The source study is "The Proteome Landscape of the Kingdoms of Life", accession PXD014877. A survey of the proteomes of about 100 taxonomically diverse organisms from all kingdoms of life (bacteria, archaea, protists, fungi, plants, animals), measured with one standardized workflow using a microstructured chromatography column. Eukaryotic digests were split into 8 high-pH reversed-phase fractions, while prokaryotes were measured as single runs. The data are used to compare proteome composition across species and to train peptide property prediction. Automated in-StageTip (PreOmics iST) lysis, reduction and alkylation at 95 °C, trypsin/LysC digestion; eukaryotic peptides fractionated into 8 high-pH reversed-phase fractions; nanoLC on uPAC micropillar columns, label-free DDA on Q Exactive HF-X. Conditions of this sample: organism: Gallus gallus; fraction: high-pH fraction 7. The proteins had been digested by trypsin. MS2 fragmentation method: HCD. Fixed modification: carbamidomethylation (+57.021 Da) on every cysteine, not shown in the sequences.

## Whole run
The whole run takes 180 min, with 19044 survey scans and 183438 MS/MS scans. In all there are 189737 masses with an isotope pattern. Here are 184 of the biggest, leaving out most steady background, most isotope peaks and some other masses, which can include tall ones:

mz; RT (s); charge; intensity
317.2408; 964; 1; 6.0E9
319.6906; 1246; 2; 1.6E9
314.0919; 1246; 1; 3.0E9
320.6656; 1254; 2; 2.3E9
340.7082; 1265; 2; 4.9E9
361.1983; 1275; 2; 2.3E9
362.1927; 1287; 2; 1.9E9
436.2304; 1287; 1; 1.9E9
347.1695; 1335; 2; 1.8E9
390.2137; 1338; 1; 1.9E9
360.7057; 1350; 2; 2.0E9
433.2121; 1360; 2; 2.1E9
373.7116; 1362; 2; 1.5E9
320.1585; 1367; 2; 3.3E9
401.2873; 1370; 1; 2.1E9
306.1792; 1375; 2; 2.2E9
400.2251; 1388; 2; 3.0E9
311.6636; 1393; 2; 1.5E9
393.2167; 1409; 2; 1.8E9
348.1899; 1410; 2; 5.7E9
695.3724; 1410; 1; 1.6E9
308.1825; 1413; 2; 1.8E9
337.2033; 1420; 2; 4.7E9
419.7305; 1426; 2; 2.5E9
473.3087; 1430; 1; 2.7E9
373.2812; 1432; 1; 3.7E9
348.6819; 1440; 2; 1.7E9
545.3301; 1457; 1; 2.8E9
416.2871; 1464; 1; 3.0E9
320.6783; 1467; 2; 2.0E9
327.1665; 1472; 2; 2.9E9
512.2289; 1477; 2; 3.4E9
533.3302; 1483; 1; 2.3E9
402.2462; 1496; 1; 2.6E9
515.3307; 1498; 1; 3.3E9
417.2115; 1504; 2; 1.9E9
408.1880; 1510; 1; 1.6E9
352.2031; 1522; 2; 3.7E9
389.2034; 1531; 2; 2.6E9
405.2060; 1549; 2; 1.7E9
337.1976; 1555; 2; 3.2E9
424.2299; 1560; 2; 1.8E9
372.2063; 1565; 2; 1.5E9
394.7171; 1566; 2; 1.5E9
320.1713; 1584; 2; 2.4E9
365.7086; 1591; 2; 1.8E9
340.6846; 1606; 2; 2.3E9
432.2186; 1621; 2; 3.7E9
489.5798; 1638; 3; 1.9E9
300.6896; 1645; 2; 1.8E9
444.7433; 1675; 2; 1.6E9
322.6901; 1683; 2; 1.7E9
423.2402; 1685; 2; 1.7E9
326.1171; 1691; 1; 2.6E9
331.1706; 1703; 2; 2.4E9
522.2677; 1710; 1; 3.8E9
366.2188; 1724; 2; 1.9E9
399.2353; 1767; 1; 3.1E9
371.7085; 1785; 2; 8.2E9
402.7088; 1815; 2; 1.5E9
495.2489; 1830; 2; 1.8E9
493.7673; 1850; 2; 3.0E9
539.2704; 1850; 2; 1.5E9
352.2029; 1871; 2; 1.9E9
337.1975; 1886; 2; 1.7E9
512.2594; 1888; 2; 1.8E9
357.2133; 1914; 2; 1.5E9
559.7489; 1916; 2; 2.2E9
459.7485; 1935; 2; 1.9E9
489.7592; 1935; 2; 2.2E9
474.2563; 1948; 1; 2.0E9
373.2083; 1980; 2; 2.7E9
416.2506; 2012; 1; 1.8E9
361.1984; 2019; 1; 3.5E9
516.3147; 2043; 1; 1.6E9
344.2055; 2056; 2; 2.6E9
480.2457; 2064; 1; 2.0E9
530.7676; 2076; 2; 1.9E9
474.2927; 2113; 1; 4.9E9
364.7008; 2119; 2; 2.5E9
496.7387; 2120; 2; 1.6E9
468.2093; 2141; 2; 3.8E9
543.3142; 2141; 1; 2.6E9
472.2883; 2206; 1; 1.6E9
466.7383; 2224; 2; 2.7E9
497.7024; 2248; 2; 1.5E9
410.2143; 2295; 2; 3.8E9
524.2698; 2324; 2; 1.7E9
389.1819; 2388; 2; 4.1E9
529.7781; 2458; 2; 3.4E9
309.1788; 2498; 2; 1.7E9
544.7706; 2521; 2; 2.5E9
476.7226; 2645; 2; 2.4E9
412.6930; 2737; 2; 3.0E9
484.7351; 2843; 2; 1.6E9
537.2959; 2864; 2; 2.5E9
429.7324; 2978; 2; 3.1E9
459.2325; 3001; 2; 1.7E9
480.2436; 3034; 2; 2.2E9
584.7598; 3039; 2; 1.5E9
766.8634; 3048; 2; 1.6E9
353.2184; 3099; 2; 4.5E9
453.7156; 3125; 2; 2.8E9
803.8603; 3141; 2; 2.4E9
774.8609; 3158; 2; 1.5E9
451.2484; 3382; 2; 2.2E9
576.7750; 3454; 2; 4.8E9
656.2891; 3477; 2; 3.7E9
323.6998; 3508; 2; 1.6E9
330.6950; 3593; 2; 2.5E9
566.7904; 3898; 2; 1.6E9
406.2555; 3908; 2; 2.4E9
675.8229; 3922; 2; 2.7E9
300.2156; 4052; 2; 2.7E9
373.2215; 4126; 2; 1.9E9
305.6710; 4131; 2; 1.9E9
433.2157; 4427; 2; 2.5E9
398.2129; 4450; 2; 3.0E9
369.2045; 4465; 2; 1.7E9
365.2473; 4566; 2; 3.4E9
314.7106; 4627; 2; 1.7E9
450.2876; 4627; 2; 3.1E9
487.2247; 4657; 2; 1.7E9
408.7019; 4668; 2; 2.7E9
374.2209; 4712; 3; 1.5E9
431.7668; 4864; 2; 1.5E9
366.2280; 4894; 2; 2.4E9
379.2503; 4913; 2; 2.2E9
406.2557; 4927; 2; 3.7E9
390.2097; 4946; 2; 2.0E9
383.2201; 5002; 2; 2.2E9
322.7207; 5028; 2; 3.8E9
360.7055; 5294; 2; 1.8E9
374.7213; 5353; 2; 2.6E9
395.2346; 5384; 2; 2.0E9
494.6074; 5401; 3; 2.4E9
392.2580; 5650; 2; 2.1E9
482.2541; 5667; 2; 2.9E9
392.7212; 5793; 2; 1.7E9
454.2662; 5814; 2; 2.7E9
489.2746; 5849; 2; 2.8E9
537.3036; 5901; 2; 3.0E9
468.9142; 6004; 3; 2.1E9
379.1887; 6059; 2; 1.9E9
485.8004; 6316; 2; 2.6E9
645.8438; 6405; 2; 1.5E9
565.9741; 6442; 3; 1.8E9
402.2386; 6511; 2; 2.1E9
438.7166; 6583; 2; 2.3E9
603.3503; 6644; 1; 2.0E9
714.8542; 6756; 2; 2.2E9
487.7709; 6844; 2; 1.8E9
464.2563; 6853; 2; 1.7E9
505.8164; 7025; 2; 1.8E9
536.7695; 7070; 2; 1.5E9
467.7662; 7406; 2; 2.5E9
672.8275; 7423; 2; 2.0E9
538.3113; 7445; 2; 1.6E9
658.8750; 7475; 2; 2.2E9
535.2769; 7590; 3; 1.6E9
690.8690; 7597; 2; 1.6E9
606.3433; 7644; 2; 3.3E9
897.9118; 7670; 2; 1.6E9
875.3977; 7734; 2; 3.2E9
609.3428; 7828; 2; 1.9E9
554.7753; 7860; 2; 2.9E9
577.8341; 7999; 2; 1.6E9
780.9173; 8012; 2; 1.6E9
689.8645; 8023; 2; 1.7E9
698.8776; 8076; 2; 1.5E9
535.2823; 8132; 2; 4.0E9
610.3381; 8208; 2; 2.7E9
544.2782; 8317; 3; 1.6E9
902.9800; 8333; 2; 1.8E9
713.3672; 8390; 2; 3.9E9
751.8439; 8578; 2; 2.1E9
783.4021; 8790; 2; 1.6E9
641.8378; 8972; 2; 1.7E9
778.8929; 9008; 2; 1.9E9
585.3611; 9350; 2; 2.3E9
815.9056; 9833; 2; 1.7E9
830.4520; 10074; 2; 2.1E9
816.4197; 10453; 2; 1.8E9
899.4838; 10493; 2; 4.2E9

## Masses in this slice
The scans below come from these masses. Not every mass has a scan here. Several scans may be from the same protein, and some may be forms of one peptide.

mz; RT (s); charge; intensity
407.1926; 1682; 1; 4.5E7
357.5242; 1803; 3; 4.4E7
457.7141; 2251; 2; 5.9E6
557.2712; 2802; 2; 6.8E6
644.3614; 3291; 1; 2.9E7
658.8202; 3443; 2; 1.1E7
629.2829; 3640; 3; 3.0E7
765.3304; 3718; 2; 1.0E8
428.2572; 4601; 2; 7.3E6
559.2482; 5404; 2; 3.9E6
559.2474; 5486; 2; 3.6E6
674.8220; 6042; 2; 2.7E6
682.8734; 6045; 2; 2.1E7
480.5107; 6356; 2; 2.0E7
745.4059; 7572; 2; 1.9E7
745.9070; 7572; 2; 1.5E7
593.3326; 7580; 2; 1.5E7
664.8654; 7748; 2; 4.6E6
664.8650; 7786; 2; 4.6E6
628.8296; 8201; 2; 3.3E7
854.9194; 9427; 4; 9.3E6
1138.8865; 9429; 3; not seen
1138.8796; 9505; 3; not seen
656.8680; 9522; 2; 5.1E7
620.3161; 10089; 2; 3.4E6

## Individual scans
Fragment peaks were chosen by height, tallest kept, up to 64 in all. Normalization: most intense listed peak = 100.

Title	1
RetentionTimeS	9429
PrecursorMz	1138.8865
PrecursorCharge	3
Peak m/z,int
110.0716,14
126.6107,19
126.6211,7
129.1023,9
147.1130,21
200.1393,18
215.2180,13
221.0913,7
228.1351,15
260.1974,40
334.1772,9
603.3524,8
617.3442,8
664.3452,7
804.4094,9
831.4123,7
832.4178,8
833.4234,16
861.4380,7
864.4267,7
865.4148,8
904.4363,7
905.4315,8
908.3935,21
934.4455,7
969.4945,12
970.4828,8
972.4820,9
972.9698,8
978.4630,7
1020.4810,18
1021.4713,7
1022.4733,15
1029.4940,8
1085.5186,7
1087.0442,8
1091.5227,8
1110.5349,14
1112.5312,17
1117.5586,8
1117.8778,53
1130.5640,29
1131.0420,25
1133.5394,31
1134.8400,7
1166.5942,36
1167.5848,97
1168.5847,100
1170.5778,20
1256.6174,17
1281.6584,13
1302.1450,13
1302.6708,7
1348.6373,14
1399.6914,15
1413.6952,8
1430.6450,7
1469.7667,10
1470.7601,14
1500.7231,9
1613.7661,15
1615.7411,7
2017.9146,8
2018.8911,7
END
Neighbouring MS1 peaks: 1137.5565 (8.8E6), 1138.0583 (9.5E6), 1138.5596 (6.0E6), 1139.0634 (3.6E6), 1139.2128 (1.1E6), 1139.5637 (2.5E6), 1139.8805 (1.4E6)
ID: NLSQILSDREEIAHNM(ox)QATLDDATDNWGIK
How sure: very likely, 90%
Runners-up: none
Fragment assignments: y2 260.1974, y1 147.1130, a2 200.1393, y7 833.4234, b2 228.1351, b13 13C 1470.7601, immonium H 110.0716, y12 1348.6373, b13 1469.7667, y1-H2O 129.1023, y5 617.3442, b16++ 934.4455

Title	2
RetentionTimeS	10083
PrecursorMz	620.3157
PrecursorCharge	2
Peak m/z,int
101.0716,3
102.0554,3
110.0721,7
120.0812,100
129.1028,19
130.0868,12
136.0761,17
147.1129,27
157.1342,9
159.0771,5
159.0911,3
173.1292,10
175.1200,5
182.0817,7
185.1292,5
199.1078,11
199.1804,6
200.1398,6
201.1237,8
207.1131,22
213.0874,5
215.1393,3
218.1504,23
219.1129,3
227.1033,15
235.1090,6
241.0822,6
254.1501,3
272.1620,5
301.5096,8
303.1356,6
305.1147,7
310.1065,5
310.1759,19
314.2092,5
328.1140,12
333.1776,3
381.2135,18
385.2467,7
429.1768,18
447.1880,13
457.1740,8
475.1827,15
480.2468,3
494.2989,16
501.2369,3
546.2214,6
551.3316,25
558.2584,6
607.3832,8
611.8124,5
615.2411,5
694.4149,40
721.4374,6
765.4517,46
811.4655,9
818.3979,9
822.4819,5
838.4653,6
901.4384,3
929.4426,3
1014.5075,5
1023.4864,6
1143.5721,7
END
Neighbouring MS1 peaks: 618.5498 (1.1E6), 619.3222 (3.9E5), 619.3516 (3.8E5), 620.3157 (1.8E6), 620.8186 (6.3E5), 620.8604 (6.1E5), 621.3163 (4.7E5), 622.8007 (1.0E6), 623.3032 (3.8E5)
ID: (pyro)-QESFASILAYK
How sure: near certain, 99%
Runners-up: none
Fragment assignments: immonium F 120.0812, y7 765.4517, y6 694.4149, y1 147.1129, internal SF-CO 207.1131, y1-H2O 129.1028, y2 310.1759, y3 381.2135, immonium Y 136.0761, y4 494.2989, b4 475.1827, a4 447.1880, b3 328.1140, y1-NH3 130.0868, internal SI-CO 173.1292, internal LA-CO 157.1342, y5 607.3832, b4-H2O 457.1740, internal SI 201.1237, internal ASIL 385.2467, b2 241.0822, b5 546.2214, internal SF 235.1090, internal ASI 272.1620, b6-H2O 615.2411, internal SIL 314.2092, internal LA 185.1292, b3-H2O 310.1065, a2 213.0874, internal AS 159.0771, immonium E 102.0554, internal ASI-H2O 254.1501, internal FA 219.1129, immonium Q 101.0716

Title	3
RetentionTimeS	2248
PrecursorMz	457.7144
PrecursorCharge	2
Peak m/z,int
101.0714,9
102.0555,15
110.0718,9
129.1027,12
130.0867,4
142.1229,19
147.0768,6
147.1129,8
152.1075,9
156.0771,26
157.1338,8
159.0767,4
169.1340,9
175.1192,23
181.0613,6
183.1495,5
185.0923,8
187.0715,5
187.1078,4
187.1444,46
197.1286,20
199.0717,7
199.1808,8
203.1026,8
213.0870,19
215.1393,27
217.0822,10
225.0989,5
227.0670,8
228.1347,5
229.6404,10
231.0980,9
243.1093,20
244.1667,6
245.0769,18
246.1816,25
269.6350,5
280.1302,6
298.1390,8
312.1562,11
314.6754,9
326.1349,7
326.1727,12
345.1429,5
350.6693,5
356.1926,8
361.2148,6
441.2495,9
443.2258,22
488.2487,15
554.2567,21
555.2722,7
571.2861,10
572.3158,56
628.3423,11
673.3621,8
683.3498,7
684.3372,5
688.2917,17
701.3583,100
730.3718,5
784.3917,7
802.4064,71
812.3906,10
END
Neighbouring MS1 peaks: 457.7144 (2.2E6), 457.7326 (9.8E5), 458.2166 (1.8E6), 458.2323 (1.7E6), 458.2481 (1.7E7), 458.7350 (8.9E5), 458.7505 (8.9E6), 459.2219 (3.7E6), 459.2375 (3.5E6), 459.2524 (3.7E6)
ID: EDVQSLSH
How sure: near certain, 99%
Runners-up: none
Fragment assignments: y1 156.0771, y4 443.2258, y5-NH3 554.2567, y2 243.1093, b2 245.0769, a1 102.0555, a2 217.0822, y5 571.2861, immonium H 110.0718, immonium Q 101.0714, y3 356.1926, b2-H2O 227.0670, b3-H2O 326.1349, y2-H2O 225.0989

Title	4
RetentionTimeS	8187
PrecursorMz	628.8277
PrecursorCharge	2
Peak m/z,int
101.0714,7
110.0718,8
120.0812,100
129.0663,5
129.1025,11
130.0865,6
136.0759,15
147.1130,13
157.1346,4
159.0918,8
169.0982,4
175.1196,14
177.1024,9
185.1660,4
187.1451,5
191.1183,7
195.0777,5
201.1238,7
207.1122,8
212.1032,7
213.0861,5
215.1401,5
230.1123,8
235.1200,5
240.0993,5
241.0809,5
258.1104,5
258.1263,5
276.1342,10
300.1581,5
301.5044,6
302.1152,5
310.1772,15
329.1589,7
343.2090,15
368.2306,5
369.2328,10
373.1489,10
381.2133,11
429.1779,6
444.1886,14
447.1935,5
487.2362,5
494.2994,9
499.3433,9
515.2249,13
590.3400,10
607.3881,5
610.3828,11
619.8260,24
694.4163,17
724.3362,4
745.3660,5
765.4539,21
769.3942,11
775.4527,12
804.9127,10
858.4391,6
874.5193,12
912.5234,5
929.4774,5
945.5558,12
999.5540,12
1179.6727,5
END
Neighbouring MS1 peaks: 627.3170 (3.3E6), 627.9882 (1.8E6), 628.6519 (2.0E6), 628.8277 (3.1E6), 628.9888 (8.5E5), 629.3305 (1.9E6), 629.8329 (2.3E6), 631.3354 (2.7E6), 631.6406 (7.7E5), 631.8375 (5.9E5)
Against scan 2, the neutral mass is about 17.02 Da heavier. Shared peaks include that scan's y1, y2, y3, y4, y5, y6 and y7. Moved by the same mass: scan 2's b2 to 258.1104.
ID: QESFASILAYK
How sure: near certain, 99%
Runners-up: none
Fragment assignments: immonium F 120.0812, precursor-H2O++ 619.8260, y7 765.4539, y6 694.4163, immonium Y 136.0759, y2 310.1772, y1 147.1130, y9 999.5540, y1-H2O 129.1025, y3 381.2133, y4 494.2994, a2 230.1123, a1 101.0714, internal SI 201.1238, y1-NH3 130.0865, b8-H2O 858.4391, y8 912.5234, b2-NH3 241.0809, b9-H2O 929.4774, y5 607.3881, b2-H2O 240.0993, b2 258.1104

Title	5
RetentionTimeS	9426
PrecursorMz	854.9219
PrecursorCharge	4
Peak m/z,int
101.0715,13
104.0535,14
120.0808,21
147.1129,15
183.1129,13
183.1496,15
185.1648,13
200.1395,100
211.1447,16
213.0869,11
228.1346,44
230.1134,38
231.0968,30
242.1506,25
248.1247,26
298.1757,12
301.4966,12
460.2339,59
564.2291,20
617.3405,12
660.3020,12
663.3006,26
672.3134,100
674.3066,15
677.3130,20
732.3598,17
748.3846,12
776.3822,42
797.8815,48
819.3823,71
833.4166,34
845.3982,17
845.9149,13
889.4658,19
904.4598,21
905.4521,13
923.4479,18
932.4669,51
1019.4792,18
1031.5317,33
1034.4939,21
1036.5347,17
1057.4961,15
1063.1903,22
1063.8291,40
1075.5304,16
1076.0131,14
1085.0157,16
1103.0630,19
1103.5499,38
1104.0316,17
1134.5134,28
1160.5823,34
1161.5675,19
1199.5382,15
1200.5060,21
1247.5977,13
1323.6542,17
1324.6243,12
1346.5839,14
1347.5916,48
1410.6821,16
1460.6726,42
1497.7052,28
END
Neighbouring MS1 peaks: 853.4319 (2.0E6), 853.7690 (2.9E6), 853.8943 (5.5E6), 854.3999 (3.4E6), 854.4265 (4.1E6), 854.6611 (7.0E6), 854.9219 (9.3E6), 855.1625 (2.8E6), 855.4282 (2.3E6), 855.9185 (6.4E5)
ID: NLSQILSDREEIAHN(deam)M(ox)QATLDDATDNWGIK picked at isotope +1
How sure: toss-up, 60%
Runners-up: NLSQILSDREEIAHNM(ox)Q(deam)ATLDDATDNWGIK picked at isotope +1 (long shot, 15%); NLSQ(deam)ILSDREEIAHNM(ox)QATLDDATDNWGIK picked at isotope +1 (long shot, 10%); another sequence or form (long shot, 15%)
Fragment assignments (best match): a2 200.1395, y28++++ 797.8815, b2 228.1346, y7 833.4166, y10 1134.5134, b18++ 1034.4939, y8 904.4598, y9 1019.4792, b19++ 1085.0157, y1 147.1129, immonium M 104.0535, b19-H2O++ 1076.0131, y11 1247.5977, immonium Q 101.0715, y5 617.3405

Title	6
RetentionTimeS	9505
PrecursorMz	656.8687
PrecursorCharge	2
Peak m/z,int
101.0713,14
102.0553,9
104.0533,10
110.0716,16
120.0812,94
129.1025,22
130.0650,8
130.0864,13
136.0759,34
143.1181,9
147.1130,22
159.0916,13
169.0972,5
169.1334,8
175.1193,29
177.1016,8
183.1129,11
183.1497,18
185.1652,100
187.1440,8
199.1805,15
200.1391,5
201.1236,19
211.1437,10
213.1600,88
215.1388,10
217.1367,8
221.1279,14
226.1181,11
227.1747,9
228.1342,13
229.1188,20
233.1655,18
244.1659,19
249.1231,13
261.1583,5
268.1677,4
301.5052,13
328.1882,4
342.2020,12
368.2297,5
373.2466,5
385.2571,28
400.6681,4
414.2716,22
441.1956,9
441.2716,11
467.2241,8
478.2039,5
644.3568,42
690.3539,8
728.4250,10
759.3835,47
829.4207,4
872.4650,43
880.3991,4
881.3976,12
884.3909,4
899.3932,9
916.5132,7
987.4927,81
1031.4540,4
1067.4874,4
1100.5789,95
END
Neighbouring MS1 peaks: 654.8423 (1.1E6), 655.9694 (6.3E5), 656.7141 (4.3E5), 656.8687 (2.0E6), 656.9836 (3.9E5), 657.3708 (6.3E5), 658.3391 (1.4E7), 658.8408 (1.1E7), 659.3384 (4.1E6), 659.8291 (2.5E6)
ID: VLLDLDMQPIR
How sure: near certain, 99%
Runners-up: none
Fragment assignments: a2 185.1652, y9 1100.5789, b2 213.1600, y8 987.4927, y6 759.3835, y7 872.4650, y5 644.3568, y1 175.1193, y3 385.2571, internal LD 229.1188, internal LD-CO 201.1236, internal PI-CO 183.1497, internal LL-CO 199.1805, immonium Q 101.0713, internal LLD 342.2020, internal QP 226.1181, b4 441.2716, immonium M 104.0533, internal PI 211.1437, internal LL 227.1747, y3-NH3 368.2297

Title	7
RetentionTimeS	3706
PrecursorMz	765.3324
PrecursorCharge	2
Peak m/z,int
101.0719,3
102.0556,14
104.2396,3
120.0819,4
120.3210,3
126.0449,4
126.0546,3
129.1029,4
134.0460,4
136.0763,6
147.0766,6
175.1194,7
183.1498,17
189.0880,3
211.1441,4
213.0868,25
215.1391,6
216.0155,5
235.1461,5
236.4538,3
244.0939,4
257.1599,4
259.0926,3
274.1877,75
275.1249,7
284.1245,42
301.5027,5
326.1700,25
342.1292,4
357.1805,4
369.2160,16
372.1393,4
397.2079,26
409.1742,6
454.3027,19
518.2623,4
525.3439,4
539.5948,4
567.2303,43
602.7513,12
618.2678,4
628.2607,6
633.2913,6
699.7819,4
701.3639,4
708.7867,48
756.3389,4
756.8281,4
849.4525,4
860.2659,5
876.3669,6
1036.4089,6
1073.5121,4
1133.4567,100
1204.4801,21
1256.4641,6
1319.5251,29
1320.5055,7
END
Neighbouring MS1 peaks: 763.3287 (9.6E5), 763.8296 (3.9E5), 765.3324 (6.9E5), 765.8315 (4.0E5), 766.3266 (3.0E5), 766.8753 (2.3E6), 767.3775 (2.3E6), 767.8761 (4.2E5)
ID: LPDAPCNEDEDVR
How sure: near certain, 99%
Runners-up: none
Fragment assignments: y9 1133.4567, y2 274.1877, y12++ 708.7867, y9++ 567.2303, internal PDA 284.1245, y11 1319.5251, b4 397.2079, b3 326.1700, internal PD 213.0868, y10 1204.4801, a2 183.1498, a4 369.2160, immonium E 102.0556, y10++ 602.7513, y1 175.1194, y8 1036.4089, y5 633.2913, y7 876.3669, b11 1256.4641, y4 518.2623, y2-NH3 257.1599, b2 211.1441, internal NE 244.0939, y12-H2O++ 699.7819, precursor-H2O++ 756.3389, precursor-NH3++ 756.8281

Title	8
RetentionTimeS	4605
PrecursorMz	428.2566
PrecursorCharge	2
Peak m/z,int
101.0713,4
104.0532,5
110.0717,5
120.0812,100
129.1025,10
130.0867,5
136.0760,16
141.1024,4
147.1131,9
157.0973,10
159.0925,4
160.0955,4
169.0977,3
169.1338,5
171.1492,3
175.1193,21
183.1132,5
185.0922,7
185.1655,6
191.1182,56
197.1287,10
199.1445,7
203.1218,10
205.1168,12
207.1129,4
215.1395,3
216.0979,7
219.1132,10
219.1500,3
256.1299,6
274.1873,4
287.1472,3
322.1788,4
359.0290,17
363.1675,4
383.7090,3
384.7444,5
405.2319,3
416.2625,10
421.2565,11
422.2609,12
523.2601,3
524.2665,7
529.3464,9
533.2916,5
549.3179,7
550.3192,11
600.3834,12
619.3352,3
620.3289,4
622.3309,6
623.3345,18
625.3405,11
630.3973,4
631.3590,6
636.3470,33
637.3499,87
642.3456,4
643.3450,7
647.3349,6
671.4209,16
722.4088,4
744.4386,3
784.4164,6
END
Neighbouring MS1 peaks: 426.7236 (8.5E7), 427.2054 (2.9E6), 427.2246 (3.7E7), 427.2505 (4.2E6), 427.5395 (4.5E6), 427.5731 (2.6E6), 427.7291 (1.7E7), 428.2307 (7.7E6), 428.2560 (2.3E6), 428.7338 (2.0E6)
ID: SPAALQLR
How sure: very likely, 90%
Runners-up: none
Fragment assignments: y1 175.1193, y6 671.4209, y5 600.3834, a2 157.0973, y3 416.2625, y4 529.3464, b2 185.0922, b3 256.1299, y7++ 384.7444, immonium Q 101.0713

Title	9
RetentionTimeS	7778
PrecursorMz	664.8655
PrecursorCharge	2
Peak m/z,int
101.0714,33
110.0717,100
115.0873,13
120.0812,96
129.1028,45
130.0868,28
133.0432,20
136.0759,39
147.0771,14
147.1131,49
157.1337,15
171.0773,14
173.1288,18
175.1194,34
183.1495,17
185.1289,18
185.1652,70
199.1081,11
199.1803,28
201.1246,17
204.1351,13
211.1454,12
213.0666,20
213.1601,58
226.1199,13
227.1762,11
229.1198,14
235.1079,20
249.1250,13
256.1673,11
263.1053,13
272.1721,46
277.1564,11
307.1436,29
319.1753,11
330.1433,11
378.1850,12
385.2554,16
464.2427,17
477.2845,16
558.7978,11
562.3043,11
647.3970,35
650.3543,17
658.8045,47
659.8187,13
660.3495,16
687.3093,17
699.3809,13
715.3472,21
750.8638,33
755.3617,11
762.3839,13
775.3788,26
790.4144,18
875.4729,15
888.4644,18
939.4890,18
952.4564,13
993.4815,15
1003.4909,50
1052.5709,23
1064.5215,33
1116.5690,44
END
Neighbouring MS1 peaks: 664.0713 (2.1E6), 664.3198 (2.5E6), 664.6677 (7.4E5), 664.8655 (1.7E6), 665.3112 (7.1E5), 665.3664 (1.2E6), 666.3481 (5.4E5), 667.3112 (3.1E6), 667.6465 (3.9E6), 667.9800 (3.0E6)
Against scan 6, this peptide measures about 15.99 Da heavier. The peaks in common include scan 6's b2, y1 and y3. Shifted by that mass: scan 6's y5 to 660.3495, y6 to 775.3788, y7 to 888.4644, y8 to 1003.4909, y9 to 1116.5690.
ID: VLLDLDM(ox)QPIR
How sure: near certain, 99%
Runners-up: none
Fragment assignments: a2 185.1652, b2 213.1601, y8 1003.4909, y9 1116.5690, y1 175.1194, immonium Q 101.0714, y6 775.3788, y9-CH4SO 1052.5709, y8-CH4SO 939.4890, y7 888.4644, y5 660.3495, y3 385.2554, y9++ 558.7978

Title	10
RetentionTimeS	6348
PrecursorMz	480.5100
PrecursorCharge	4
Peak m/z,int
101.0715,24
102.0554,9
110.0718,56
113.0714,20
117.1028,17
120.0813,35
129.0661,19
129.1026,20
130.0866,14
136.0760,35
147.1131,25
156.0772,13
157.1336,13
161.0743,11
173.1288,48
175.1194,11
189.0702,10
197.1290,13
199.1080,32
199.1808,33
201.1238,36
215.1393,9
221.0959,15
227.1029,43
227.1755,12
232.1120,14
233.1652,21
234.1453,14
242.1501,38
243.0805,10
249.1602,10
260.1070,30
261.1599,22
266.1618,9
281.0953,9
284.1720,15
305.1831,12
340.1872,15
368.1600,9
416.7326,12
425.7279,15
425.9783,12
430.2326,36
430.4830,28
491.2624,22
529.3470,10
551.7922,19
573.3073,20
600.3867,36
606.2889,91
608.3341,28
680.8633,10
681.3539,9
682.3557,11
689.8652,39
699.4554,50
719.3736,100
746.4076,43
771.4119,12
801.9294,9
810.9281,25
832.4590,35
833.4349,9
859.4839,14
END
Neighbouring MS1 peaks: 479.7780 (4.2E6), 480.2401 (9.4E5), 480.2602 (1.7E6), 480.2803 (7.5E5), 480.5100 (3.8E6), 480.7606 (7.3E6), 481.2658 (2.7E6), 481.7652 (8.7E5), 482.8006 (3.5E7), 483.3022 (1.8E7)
ID: LSPELYLLRPGEEHHK picked at isotope +1
How sure: near certain, 99%
Runners-up: none
Fragment assignments: immonium H 110.0718, a2 173.1288, y12++ 746.4076, y11++ 689.8652, y14++++ 430.2326, b2 201.1238, immonium Y 136.0760, y10++ 608.3341, y14++++ 13C 430.4830, y13++ 810.9281, y1 147.1131, y1-H2O 129.1026, y14+++ 573.3073, y9++ 551.7922, y2 284.1720, internal PEL 340.1872, y1-NH3 130.0866, y11-H2O++ 680.8633, y2-H2O 266.1618, y11-NH3++ 681.3539, y13-H2O++ 801.9294, immonium E 102.0554

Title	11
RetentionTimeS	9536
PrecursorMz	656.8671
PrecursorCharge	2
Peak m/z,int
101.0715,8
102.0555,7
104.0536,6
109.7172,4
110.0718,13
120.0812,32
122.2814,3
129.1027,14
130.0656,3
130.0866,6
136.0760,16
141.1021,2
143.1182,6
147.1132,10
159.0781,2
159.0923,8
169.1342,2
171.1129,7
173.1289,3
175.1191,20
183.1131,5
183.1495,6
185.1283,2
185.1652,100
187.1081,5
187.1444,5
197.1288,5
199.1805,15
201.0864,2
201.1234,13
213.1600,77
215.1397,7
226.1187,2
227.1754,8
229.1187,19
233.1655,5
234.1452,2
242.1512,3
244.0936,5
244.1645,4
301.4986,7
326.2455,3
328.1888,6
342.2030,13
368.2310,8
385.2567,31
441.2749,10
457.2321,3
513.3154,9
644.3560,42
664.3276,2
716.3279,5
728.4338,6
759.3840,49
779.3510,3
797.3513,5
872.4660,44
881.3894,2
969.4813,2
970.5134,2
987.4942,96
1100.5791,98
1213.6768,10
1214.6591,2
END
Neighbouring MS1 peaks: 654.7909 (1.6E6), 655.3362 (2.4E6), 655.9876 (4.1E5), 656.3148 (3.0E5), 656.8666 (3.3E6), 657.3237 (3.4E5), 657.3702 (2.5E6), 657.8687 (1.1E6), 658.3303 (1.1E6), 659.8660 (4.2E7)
Same precursor as scan 6. Shared peaks include that scan's b4, y1, y3, y5, y6, y7, y8 and y9.
ID: VLLDLDMQPIR
How sure: near certain, 99%
Runners-up: none
Fragment assignments: a2 185.1652, y9 1100.5791, y8 987.4942, b2 213.1600, y6 759.3840, y7 872.4660, y5 644.3560, y3 385.2567, y1 175.1191, internal LD 229.1187, internal LL-CO 199.1805, internal LD-CO 201.1234, internal LLD 342.2030, b4 441.2749, y4 513.3154, y3-NH3 368.2310, immonium Q 101.0715, internal LL 227.1754, immonium M 104.0536, b3 326.2455, internal LDLD 457.2321, internal QP 226.1187, y8-H2O 969.4813

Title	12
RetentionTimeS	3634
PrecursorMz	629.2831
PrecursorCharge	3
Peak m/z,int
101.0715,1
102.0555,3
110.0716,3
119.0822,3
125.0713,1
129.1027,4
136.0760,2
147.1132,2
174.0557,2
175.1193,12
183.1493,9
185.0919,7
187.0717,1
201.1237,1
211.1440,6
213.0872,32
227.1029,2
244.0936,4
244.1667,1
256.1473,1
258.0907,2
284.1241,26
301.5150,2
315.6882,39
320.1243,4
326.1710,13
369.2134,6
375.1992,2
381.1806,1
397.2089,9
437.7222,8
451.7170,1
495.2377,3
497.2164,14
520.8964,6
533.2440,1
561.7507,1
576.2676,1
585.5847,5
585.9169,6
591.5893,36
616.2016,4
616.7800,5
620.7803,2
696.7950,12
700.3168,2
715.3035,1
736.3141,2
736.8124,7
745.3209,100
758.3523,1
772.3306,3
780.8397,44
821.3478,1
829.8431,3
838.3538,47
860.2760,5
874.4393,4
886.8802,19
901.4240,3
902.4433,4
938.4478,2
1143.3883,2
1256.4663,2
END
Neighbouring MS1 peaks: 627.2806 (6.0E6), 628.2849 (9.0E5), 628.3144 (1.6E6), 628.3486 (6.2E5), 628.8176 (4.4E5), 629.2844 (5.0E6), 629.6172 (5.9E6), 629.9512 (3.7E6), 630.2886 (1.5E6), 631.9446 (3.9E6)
Relative to scan 7, the neutral mass is about 356.18 Da heavier. Recurring here: scan 7's b2, b3, b4, b11 and y1. Moved by the same mass, divided by the ion's charge: scan 7's y4 to 874.4393 (y7 here), y9++ to 745.3209 (y12++ here), y10++ to 780.8397 (y13++ here), y12++ to 886.8802 (y15++ here).
ID: LPDAPCNEDEDVRAER
How sure: near certain, 99%
Runners-up: none
Fragment assignments: y12++ 745.3209, y14++ 838.3538, y13++ 780.8397, y5++ 315.6882, y15+++ 591.5893, internal PD 213.0872, internal PDA 284.1241, y15++ 886.8802, b3 326.1710, y11++ 696.7950, y1 175.1193, a2 183.1493, b4 397.2089, y7++ 437.7222, y12-NH3++ 736.8124, internal PD-CO 185.0919, y13+++ 520.8964, b2 211.1440, a4 369.2134, y10++ 616.7800, y7 874.4393, internal NE 244.0936, internal PCNED 616.2016, y14-NH3++ 829.8431, y8++ 495.2377, y13-NH3++ 772.3306, immonium E 102.0555, internal PC 258.0907, y3 375.1992, y12-H2O++ 736.3141, b11 1256.4663, internal DA 187.0717, internal PDAP 381.1806

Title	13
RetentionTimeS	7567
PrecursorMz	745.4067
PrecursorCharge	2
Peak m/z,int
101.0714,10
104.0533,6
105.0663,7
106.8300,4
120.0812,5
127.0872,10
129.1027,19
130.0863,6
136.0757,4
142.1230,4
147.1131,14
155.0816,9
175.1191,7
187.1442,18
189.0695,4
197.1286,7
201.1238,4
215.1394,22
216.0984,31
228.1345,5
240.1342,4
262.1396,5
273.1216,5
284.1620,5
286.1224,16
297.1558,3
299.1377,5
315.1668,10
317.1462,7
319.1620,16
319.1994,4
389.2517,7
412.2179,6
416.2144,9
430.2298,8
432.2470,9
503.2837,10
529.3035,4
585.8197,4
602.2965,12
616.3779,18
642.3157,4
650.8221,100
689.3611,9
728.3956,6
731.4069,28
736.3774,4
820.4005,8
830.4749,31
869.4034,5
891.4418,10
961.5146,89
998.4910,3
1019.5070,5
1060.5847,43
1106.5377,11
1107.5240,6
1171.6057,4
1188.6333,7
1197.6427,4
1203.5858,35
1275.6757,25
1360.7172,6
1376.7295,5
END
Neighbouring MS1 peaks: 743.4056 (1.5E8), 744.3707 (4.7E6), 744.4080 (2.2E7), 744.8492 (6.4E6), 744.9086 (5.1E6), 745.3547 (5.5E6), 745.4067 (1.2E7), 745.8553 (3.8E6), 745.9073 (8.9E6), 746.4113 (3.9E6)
ID: ITSQVMVDNLTLR
How sure: near certain, 99%
Runners-up: none
Fragment assignments: y8 961.5146, y9 1060.5847, y7 830.4749, internal SQ 216.0984, y6 731.4069, y11 1275.6757, b2 215.1394, a2 187.1442, y5 616.3779, internal SQV 315.1668, immonium Q 101.0714, internal TSQV 416.2144, b4 430.2298, y10 1188.6333, y1 175.1191, y3 389.2517, internal TSQ 317.1462, b2-H2O 197.1286, b4-H2O 412.2179, immonium M 104.0533, y12 1376.7295, b3-H2O 284.1620, internal QV 228.1345, internal TSQ-H2O 299.1377, b5 529.3035, y10-H2O++ 585.8197, internal SQV-H2O 297.1558

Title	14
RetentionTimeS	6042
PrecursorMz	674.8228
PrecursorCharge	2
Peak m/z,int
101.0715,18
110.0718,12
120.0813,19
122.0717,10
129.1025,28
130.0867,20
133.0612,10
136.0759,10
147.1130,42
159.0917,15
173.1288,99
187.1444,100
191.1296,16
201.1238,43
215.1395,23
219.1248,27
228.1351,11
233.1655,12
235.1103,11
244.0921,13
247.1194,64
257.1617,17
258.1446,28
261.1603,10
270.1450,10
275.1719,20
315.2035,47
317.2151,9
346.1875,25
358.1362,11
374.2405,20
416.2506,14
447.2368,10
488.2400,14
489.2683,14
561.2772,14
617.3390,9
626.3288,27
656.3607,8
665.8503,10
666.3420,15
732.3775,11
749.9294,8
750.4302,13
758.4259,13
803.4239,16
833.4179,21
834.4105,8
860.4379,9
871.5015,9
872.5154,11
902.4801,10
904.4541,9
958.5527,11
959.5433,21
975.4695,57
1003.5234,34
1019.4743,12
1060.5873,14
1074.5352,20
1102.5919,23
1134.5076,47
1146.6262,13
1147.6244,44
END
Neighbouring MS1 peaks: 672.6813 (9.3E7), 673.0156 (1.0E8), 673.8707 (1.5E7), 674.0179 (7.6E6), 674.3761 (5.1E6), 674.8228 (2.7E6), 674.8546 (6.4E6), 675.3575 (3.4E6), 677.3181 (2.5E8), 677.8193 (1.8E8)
Against scan 1, the neutral mass is about 2066.01 Da lighter. Recurring here: that scan's y1, y5 and y7.
ID: TLDDATDNWGIK
How sure: near certain, 99%
Runners-up: none
Fragment assignments: a2 187.1444, y10 1134.5076, y1 147.1130, y1-H2O 129.1025, b2 215.1395, y7 833.4179, y1-NH3 130.0867, immonium W 159.0917, y9 1019.4743, y6 732.3775, y5 617.3390, y3 317.2151, y8 904.4541

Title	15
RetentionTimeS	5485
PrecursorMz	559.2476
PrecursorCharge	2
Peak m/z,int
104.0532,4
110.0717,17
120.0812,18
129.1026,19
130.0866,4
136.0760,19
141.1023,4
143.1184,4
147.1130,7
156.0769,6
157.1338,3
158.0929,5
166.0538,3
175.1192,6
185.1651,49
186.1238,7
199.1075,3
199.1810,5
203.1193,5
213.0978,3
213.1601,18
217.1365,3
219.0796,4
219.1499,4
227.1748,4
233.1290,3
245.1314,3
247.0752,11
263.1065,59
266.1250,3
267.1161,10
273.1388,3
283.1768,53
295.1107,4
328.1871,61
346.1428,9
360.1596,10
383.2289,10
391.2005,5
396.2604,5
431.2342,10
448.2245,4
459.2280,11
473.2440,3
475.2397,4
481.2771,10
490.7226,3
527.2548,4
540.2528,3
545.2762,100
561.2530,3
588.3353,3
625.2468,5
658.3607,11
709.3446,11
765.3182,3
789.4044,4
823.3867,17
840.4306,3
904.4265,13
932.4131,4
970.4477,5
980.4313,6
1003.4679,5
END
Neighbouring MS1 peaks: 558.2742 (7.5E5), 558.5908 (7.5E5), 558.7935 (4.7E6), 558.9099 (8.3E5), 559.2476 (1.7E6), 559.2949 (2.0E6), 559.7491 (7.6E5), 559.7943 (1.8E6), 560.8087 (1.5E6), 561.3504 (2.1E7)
ID: M(ox)FNYANWR
How sure: very likely, 90%
Runners-up: none
Fragment assignments: immonium Y 136.0760, immonium F 120.0812, y6 823.3867, y5 709.3446, a2 267.1161, y1 175.1192, y1-NH3 158.0929, b5-H2O 625.2468, y7 970.4477, immonium M 104.0532, b2 295.1107, y3 475.2397

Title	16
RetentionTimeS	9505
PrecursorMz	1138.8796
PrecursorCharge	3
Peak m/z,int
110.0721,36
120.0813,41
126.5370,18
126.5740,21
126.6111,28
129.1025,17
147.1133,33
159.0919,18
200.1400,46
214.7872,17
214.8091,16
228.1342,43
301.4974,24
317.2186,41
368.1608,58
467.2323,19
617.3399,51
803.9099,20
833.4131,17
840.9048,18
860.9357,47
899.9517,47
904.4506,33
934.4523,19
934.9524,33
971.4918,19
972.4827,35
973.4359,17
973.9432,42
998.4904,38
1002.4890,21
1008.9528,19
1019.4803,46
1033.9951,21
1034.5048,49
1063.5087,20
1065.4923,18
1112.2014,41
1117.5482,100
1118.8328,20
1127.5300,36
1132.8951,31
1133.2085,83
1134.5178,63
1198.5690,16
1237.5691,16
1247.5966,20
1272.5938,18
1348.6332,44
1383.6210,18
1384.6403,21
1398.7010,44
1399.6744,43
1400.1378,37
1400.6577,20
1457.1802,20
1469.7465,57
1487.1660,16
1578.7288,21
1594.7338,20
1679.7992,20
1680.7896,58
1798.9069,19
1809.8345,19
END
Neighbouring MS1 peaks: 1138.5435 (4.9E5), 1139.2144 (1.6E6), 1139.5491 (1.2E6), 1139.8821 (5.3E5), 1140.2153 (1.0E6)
Same precursor as scan 1. Shared peaks include scan 1's b2, b13, b16++, y1, y5, y7 and y12.
ID: NLSQILSDREEIAHNM(ox)QATLDDATDNWGIK
How sure: near certain, 99%
Runners-up: none
Fragment assignments: precursor-CH4SO+++ 1117.5482, precursor-NH3+++ 1133.2085, y10 1134.5178, b13 1469.7465, y5 617.3399, b18++ 13C 1034.5048, b15++ 860.9357, a2 200.1400, y9 1019.4803, b12 1398.7010, y12 1348.6332, b2 228.1342, y3 317.2186, b17++ 998.4904, immonium H 110.0721, b16++ 13C 934.9524, y8 904.4506, y1 147.1133, b18++ 1033.9951, b14++ 803.9099, y11 1247.5966, b16++ 934.4523, y18++ 1008.9528, y19++ 1065.4923, immonium W 159.0919, y22++ 1272.5938, y1-H2O 129.1025, y7 833.4131, y17++ 973.4359, b21++ 1198.5690

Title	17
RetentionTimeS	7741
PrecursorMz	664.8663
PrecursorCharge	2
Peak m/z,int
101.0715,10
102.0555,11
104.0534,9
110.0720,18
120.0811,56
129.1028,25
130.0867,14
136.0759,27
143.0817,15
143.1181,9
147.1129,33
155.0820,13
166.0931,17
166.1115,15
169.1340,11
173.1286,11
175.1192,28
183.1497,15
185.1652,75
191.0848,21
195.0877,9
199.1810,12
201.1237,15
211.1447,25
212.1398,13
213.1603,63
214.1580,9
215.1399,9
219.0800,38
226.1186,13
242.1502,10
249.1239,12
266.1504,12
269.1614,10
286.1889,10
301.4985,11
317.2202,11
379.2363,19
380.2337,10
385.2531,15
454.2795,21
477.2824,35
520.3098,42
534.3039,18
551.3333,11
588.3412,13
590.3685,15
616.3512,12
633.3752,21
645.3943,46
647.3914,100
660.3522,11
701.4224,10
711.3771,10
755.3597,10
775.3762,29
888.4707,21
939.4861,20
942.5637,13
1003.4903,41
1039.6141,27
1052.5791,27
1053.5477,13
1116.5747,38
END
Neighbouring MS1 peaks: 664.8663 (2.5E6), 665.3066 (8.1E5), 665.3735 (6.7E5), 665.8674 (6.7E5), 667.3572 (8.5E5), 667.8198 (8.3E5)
Same precursor as scan 9. Shared peaks include that scan's b2, y1, y3, y5, y6, y7, y8 and y9.
ID: VLLDLDM(ox)QPIR
How sure: near certain, 99%
Runners-up: none
Fragment assignments: a2 185.1652, b2 213.1603, y8 1003.4903, y9 1116.5747, y6 775.3762, y1 175.1192, y9-CH4SO 1052.5791, y7 888.4707, y8-CH4SO 939.4861, y3 385.2531, y5 660.3522, immonium Q 101.0715, y6-CH4SO 711.3771, immonium M 104.0534

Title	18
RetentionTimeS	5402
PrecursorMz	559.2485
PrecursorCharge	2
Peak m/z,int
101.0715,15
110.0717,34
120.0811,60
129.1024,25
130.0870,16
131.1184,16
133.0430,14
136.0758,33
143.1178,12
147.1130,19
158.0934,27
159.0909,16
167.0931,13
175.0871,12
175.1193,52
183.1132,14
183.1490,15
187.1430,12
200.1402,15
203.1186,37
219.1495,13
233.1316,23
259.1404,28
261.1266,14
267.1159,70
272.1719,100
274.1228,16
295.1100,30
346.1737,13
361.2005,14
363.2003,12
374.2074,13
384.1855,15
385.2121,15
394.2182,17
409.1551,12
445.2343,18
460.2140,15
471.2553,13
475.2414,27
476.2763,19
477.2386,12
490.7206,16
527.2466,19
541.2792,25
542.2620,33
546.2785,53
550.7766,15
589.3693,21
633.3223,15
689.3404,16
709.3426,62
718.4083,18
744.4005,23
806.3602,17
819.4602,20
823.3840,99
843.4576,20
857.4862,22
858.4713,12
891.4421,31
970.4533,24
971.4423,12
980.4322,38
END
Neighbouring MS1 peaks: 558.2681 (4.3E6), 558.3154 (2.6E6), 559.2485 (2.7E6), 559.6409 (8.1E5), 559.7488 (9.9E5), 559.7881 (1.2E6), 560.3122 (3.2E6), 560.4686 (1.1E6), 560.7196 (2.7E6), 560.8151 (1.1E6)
The same precursor as scan 15. The peaks in common include scan 15's b2, y1, y3, y5, y6 and y7.
ID: M(ox)FNYANWR
How sure: near certain, 99%
Runners-up: none
Fragment assignments: y6 823.3840, a2 267.1159, y5 709.3426, immonium F 120.0811, y4 546.2785, y1 175.1193, immonium Y 136.0758, b2 295.1100, y3 475.2414, y1-NH3 158.0934, y7 970.4533, precursor-CH4SO++ 527.2466, y6-NH3 806.3602, immonium W 159.0909, y2 361.2005, b3 409.1551

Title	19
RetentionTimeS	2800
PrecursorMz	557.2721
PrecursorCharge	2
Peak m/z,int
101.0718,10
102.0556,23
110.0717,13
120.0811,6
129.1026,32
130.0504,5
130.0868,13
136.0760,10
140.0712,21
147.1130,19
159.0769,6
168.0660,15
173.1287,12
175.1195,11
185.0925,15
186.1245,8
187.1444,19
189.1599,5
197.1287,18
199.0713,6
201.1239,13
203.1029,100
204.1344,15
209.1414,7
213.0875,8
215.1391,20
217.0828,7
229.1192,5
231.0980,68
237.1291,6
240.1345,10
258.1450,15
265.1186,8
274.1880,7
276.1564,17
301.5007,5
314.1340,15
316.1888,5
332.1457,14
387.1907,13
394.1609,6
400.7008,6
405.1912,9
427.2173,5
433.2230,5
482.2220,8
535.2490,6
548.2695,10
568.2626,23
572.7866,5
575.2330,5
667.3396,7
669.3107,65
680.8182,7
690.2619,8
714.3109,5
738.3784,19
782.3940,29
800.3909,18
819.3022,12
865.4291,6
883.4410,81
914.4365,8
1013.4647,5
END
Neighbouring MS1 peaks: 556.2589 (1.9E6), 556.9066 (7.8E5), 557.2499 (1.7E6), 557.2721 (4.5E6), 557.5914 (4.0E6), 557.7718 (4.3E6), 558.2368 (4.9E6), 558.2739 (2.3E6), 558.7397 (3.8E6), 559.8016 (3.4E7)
ID: TETITYEEK
How sure: very likely, 90%
Runners-up: none
Fragment assignments: a2 203.1029, y7 883.4410, b2 231.0980, y5 669.3107, y1-H2O 129.1026, y6 782.3940, y4 568.2626, immonium E 102.0556, internal TI 215.1391, internal TI-CO 187.1444, y1 147.1130, internal TI-H2O 197.1287, y2 276.1564, b3-H2O 314.1340, y2-H2O 258.1450, b3 332.1457, y1-NH3 130.0868, y3-H2O 387.1907, precursor-H2O++ 548.2695, immonium Y 136.0760, b2-H2O 213.0875, internal TY 265.1186, internal TYE 394.1609, y7-H2O 865.4291, b4-H2O 427.2173, y7-H2O++ 433.2230, internal TIT 316.1888

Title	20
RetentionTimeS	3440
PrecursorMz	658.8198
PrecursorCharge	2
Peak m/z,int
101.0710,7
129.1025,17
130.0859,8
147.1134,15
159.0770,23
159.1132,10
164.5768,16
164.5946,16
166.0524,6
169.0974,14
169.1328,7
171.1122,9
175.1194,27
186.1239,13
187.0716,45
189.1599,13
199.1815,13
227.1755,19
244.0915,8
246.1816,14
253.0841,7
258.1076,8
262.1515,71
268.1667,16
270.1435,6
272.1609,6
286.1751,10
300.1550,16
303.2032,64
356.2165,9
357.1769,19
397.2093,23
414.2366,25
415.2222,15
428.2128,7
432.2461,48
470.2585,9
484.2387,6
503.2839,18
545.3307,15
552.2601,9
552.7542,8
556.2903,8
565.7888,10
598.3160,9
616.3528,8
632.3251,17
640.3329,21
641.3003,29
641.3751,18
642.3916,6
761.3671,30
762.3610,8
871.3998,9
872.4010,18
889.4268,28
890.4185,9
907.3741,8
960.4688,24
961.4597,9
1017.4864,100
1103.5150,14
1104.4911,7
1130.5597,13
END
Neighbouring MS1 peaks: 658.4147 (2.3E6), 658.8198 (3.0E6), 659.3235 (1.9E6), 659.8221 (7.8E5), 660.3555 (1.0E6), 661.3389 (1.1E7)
ID: DALGAQEEAGEVK
How sure: near certain, 99%
Runners-up: none
Fragment assignments: y10 1017.4864, y4 432.2461, b2 187.0716, y7 761.3671, y8 889.4268, y4-H2O 414.2366, y9 960.4688, a2 159.0770, b4 357.1769, y5 503.2839, y8-NH3 872.4010, y6 632.3251, y1-H2O 129.1025, b3 300.1550, y4-NH3 415.2222, y1 147.1134, y2 246.1816, y11++ 565.7888, internal LG 171.1122, internal QE 258.1076, y1-NH3 130.0859, b5 428.2128, immonium Q 101.0710, a3 272.1609

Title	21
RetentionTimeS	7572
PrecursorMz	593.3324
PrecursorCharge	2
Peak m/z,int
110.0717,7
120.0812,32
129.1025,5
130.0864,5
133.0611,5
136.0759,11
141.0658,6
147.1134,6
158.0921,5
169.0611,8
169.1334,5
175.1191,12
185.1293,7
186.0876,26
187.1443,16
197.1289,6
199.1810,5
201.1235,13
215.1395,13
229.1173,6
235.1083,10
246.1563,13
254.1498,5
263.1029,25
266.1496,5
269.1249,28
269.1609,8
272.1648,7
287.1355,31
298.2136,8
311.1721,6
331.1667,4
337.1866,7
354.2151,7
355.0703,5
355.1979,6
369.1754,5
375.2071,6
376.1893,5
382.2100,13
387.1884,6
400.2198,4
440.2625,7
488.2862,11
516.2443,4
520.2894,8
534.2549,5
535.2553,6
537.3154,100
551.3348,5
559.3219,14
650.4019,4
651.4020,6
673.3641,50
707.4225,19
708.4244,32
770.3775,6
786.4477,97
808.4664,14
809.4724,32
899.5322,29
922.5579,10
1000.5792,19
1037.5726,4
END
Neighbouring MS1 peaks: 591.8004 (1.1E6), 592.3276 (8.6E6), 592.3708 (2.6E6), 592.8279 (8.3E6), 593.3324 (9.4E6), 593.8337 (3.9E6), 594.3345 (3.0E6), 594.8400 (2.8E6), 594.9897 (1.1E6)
ID: ANTILNALEAR
How sure: near certain, 99%
Runners-up: none
Fragment assignments: y7 786.4477, y6 673.3641, b3 287.1355, y8 899.5322, b3-H2O 269.1249, b2 186.0876, y9 1000.5792, internal TI-CO 187.1443, y5 559.3219, y2 246.1563, b4-H2O 382.2100, internal TI 215.1395, y1 175.1191, y4 488.2862, b2-NH3 169.0611, internal AL 185.1293, y6++ 337.1866, internal TI-H2O 197.1289, a2 158.0921, b4 400.2198
Likely also present: FDLTGLPPAPR (2+), giving b2 263.1029, b3 376.1893, y4 440.2625, b5 534.2549, y5 537.3154, y6 650.4019, y7 707.4225, y8 808.4664

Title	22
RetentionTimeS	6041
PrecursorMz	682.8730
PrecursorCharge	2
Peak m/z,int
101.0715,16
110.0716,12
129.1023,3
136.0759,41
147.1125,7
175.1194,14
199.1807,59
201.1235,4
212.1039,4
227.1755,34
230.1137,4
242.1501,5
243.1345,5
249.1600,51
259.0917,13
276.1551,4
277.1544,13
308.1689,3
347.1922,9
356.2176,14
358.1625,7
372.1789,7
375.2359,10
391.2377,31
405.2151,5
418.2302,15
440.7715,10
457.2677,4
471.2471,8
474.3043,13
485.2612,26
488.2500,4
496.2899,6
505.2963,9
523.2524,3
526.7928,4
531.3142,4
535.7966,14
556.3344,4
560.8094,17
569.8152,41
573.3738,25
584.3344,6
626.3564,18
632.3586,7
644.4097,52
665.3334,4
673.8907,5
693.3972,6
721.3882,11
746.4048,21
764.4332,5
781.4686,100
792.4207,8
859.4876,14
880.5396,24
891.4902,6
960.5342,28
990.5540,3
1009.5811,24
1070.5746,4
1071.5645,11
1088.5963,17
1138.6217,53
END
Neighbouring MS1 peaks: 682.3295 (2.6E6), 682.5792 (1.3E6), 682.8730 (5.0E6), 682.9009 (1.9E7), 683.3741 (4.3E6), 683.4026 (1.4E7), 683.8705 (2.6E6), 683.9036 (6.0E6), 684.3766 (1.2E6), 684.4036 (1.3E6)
ID: YLQTLNTIAAEK
How sure: near certain, 99%
Runners-up: none
Fragment assignments: a2 249.1600, immonium Y 136.0759, y9 960.5342, y7 746.4048, y10 1088.5963, immonium Q 101.0715, y4 418.2302, y10-H2O++ 535.7966, y8 859.4876, b2 277.1544, y3 347.1922, y1 147.1125, y6 632.3586, b3 405.2151, y10-H2O 1070.5746, y2 276.1551, b4-H2O 488.2500, y5 531.3142, y1-H2O 129.1023, y6-NH3++ 308.1689
Likely also present: LIEEVHAVVTVR (2+), giving y1 175.1194, b2 227.1755, b3 356.2176, y3 375.2359, y4 474.3043, b4 485.2612, y5 573.3738, y6 644.4097, b6 721.3882, y7 781.4686, b7 792.4207, y8 880.5396, b8 891.4902, y9 1009.5811, y10 1138.6217

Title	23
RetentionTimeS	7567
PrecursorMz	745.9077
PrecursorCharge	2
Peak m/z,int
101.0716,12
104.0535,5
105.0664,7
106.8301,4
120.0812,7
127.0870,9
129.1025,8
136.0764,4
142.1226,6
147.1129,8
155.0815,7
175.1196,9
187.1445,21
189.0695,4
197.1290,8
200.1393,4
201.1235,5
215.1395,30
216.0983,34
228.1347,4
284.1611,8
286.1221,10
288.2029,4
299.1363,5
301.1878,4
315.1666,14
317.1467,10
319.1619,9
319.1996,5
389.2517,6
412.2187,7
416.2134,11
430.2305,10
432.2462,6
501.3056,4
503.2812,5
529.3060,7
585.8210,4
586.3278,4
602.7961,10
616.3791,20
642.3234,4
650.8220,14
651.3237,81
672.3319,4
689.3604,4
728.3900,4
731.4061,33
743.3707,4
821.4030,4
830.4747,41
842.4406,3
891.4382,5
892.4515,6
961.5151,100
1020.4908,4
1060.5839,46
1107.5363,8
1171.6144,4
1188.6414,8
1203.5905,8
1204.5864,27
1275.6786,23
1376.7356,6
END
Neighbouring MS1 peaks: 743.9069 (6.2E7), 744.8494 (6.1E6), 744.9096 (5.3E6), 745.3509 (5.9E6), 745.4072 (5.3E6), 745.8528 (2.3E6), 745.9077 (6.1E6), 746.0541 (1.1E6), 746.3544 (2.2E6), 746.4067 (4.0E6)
ID: ITSQVMVDNLTLR picked at isotope +1
How sure: near certain, 99%
Runners-up: none
Fragment assignments: y8 961.5151, y9 1060.5839, y7 830.4747, internal SQ 216.0983, y6 731.4061, b2 215.1395, y11 1275.6786, a2 187.1445, y5 616.3791, internal SQV 315.1666, immonium Q 101.0716, internal TSQV 416.2134, internal TSQ 317.1467, b4 430.2305, y1 175.1196, b2-H2O 197.1290, y10 1188.6414, b3-H2O 284.1611, b4-H2O 412.2187, y3 389.2517, immonium M 104.0535, internal TSQ-H2O 299.1363, b6-H2O 642.3234, internal QV 228.1347, internal QV-CO 200.1393, y10-NH3 1171.6144, y10-H2O++ 13C 586.3278, y2 288.2029, y10-H2O++ 585.8210

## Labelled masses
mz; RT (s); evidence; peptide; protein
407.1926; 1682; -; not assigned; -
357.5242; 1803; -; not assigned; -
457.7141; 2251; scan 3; EDVQSLSH; ABCA5
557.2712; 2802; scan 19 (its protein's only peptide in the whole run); TETITYEEK; TRAK1 (rests on one peptide)
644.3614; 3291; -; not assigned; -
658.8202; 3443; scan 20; DALGAQEEAGEVK; NARS2
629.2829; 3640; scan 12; LPDAPCNEDEDVRAER; ABCA5
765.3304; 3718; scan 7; LPDAPCNEDEDVR; ABCA5
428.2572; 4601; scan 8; SPAALQLR; STOM (or a close relative)
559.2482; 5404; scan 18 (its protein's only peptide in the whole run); M(ox)FNYANWR; CERS2 (rests on one peptide)
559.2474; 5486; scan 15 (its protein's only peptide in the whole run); M(ox)FNYANWR; CERS2 (rests on one peptide)
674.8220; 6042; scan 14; TLDDATDNWGIK; STOM
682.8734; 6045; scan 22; YLQTLNTIAAEK; STOM
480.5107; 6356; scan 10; LSPELYLLRPGEEHHK picked at isotope +1; ABCA5
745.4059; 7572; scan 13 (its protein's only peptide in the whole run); ITSQVMVDNLTLR; ECHDC3 (rests on one peptide)
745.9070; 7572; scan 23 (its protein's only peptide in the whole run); ITSQVMVDNLTLR picked at isotope +1; ECHDC3 (rests on one peptide)
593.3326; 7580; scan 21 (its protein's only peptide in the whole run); ANTILNALEAR; MIS18A (rests on one peptide)
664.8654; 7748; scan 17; VLLDLDM(ox)QPIR; ABCA5
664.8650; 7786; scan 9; VLLDLDM(ox)QPIR; ABCA5
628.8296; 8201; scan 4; QESFASILAYK; ABCA5
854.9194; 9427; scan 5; NLSQILSDREEIAHN(deam)M(ox)QATLDDATDNWGIK picked at isotope +1 (uncertain); STOM
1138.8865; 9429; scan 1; NLSQILSDREEIAHNM(ox)QATLDDATDNWGIK; STOM
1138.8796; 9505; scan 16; NLSQILSDREEIAHNM(ox)QATLDDATDNWGIK; STOM
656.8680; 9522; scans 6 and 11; VLLDLDMQPIR; ABCA5
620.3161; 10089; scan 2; (pyro)-QESFASILAYK; ABCA5

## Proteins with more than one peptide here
- Scans 1, 5, 8, 14, 16 and 22: 4 peptides of Stomatin (STOM, E1BTV1). These scans cover residues 156-185 and 241-260 of its 281 residues. 1 of the peptides could also come from a close relative.
- Scans 2, 3, 4, 6, 7, 9, 10, 11, 12 and 17: 6 peptides of Cholesterol transporter ABCA5 (ABCA5, A0A8V1ANP1). These scans cover residues 602-612, 899-914, 1262-1277, 1565-1575 and 1579-1586 of its 1647 residues.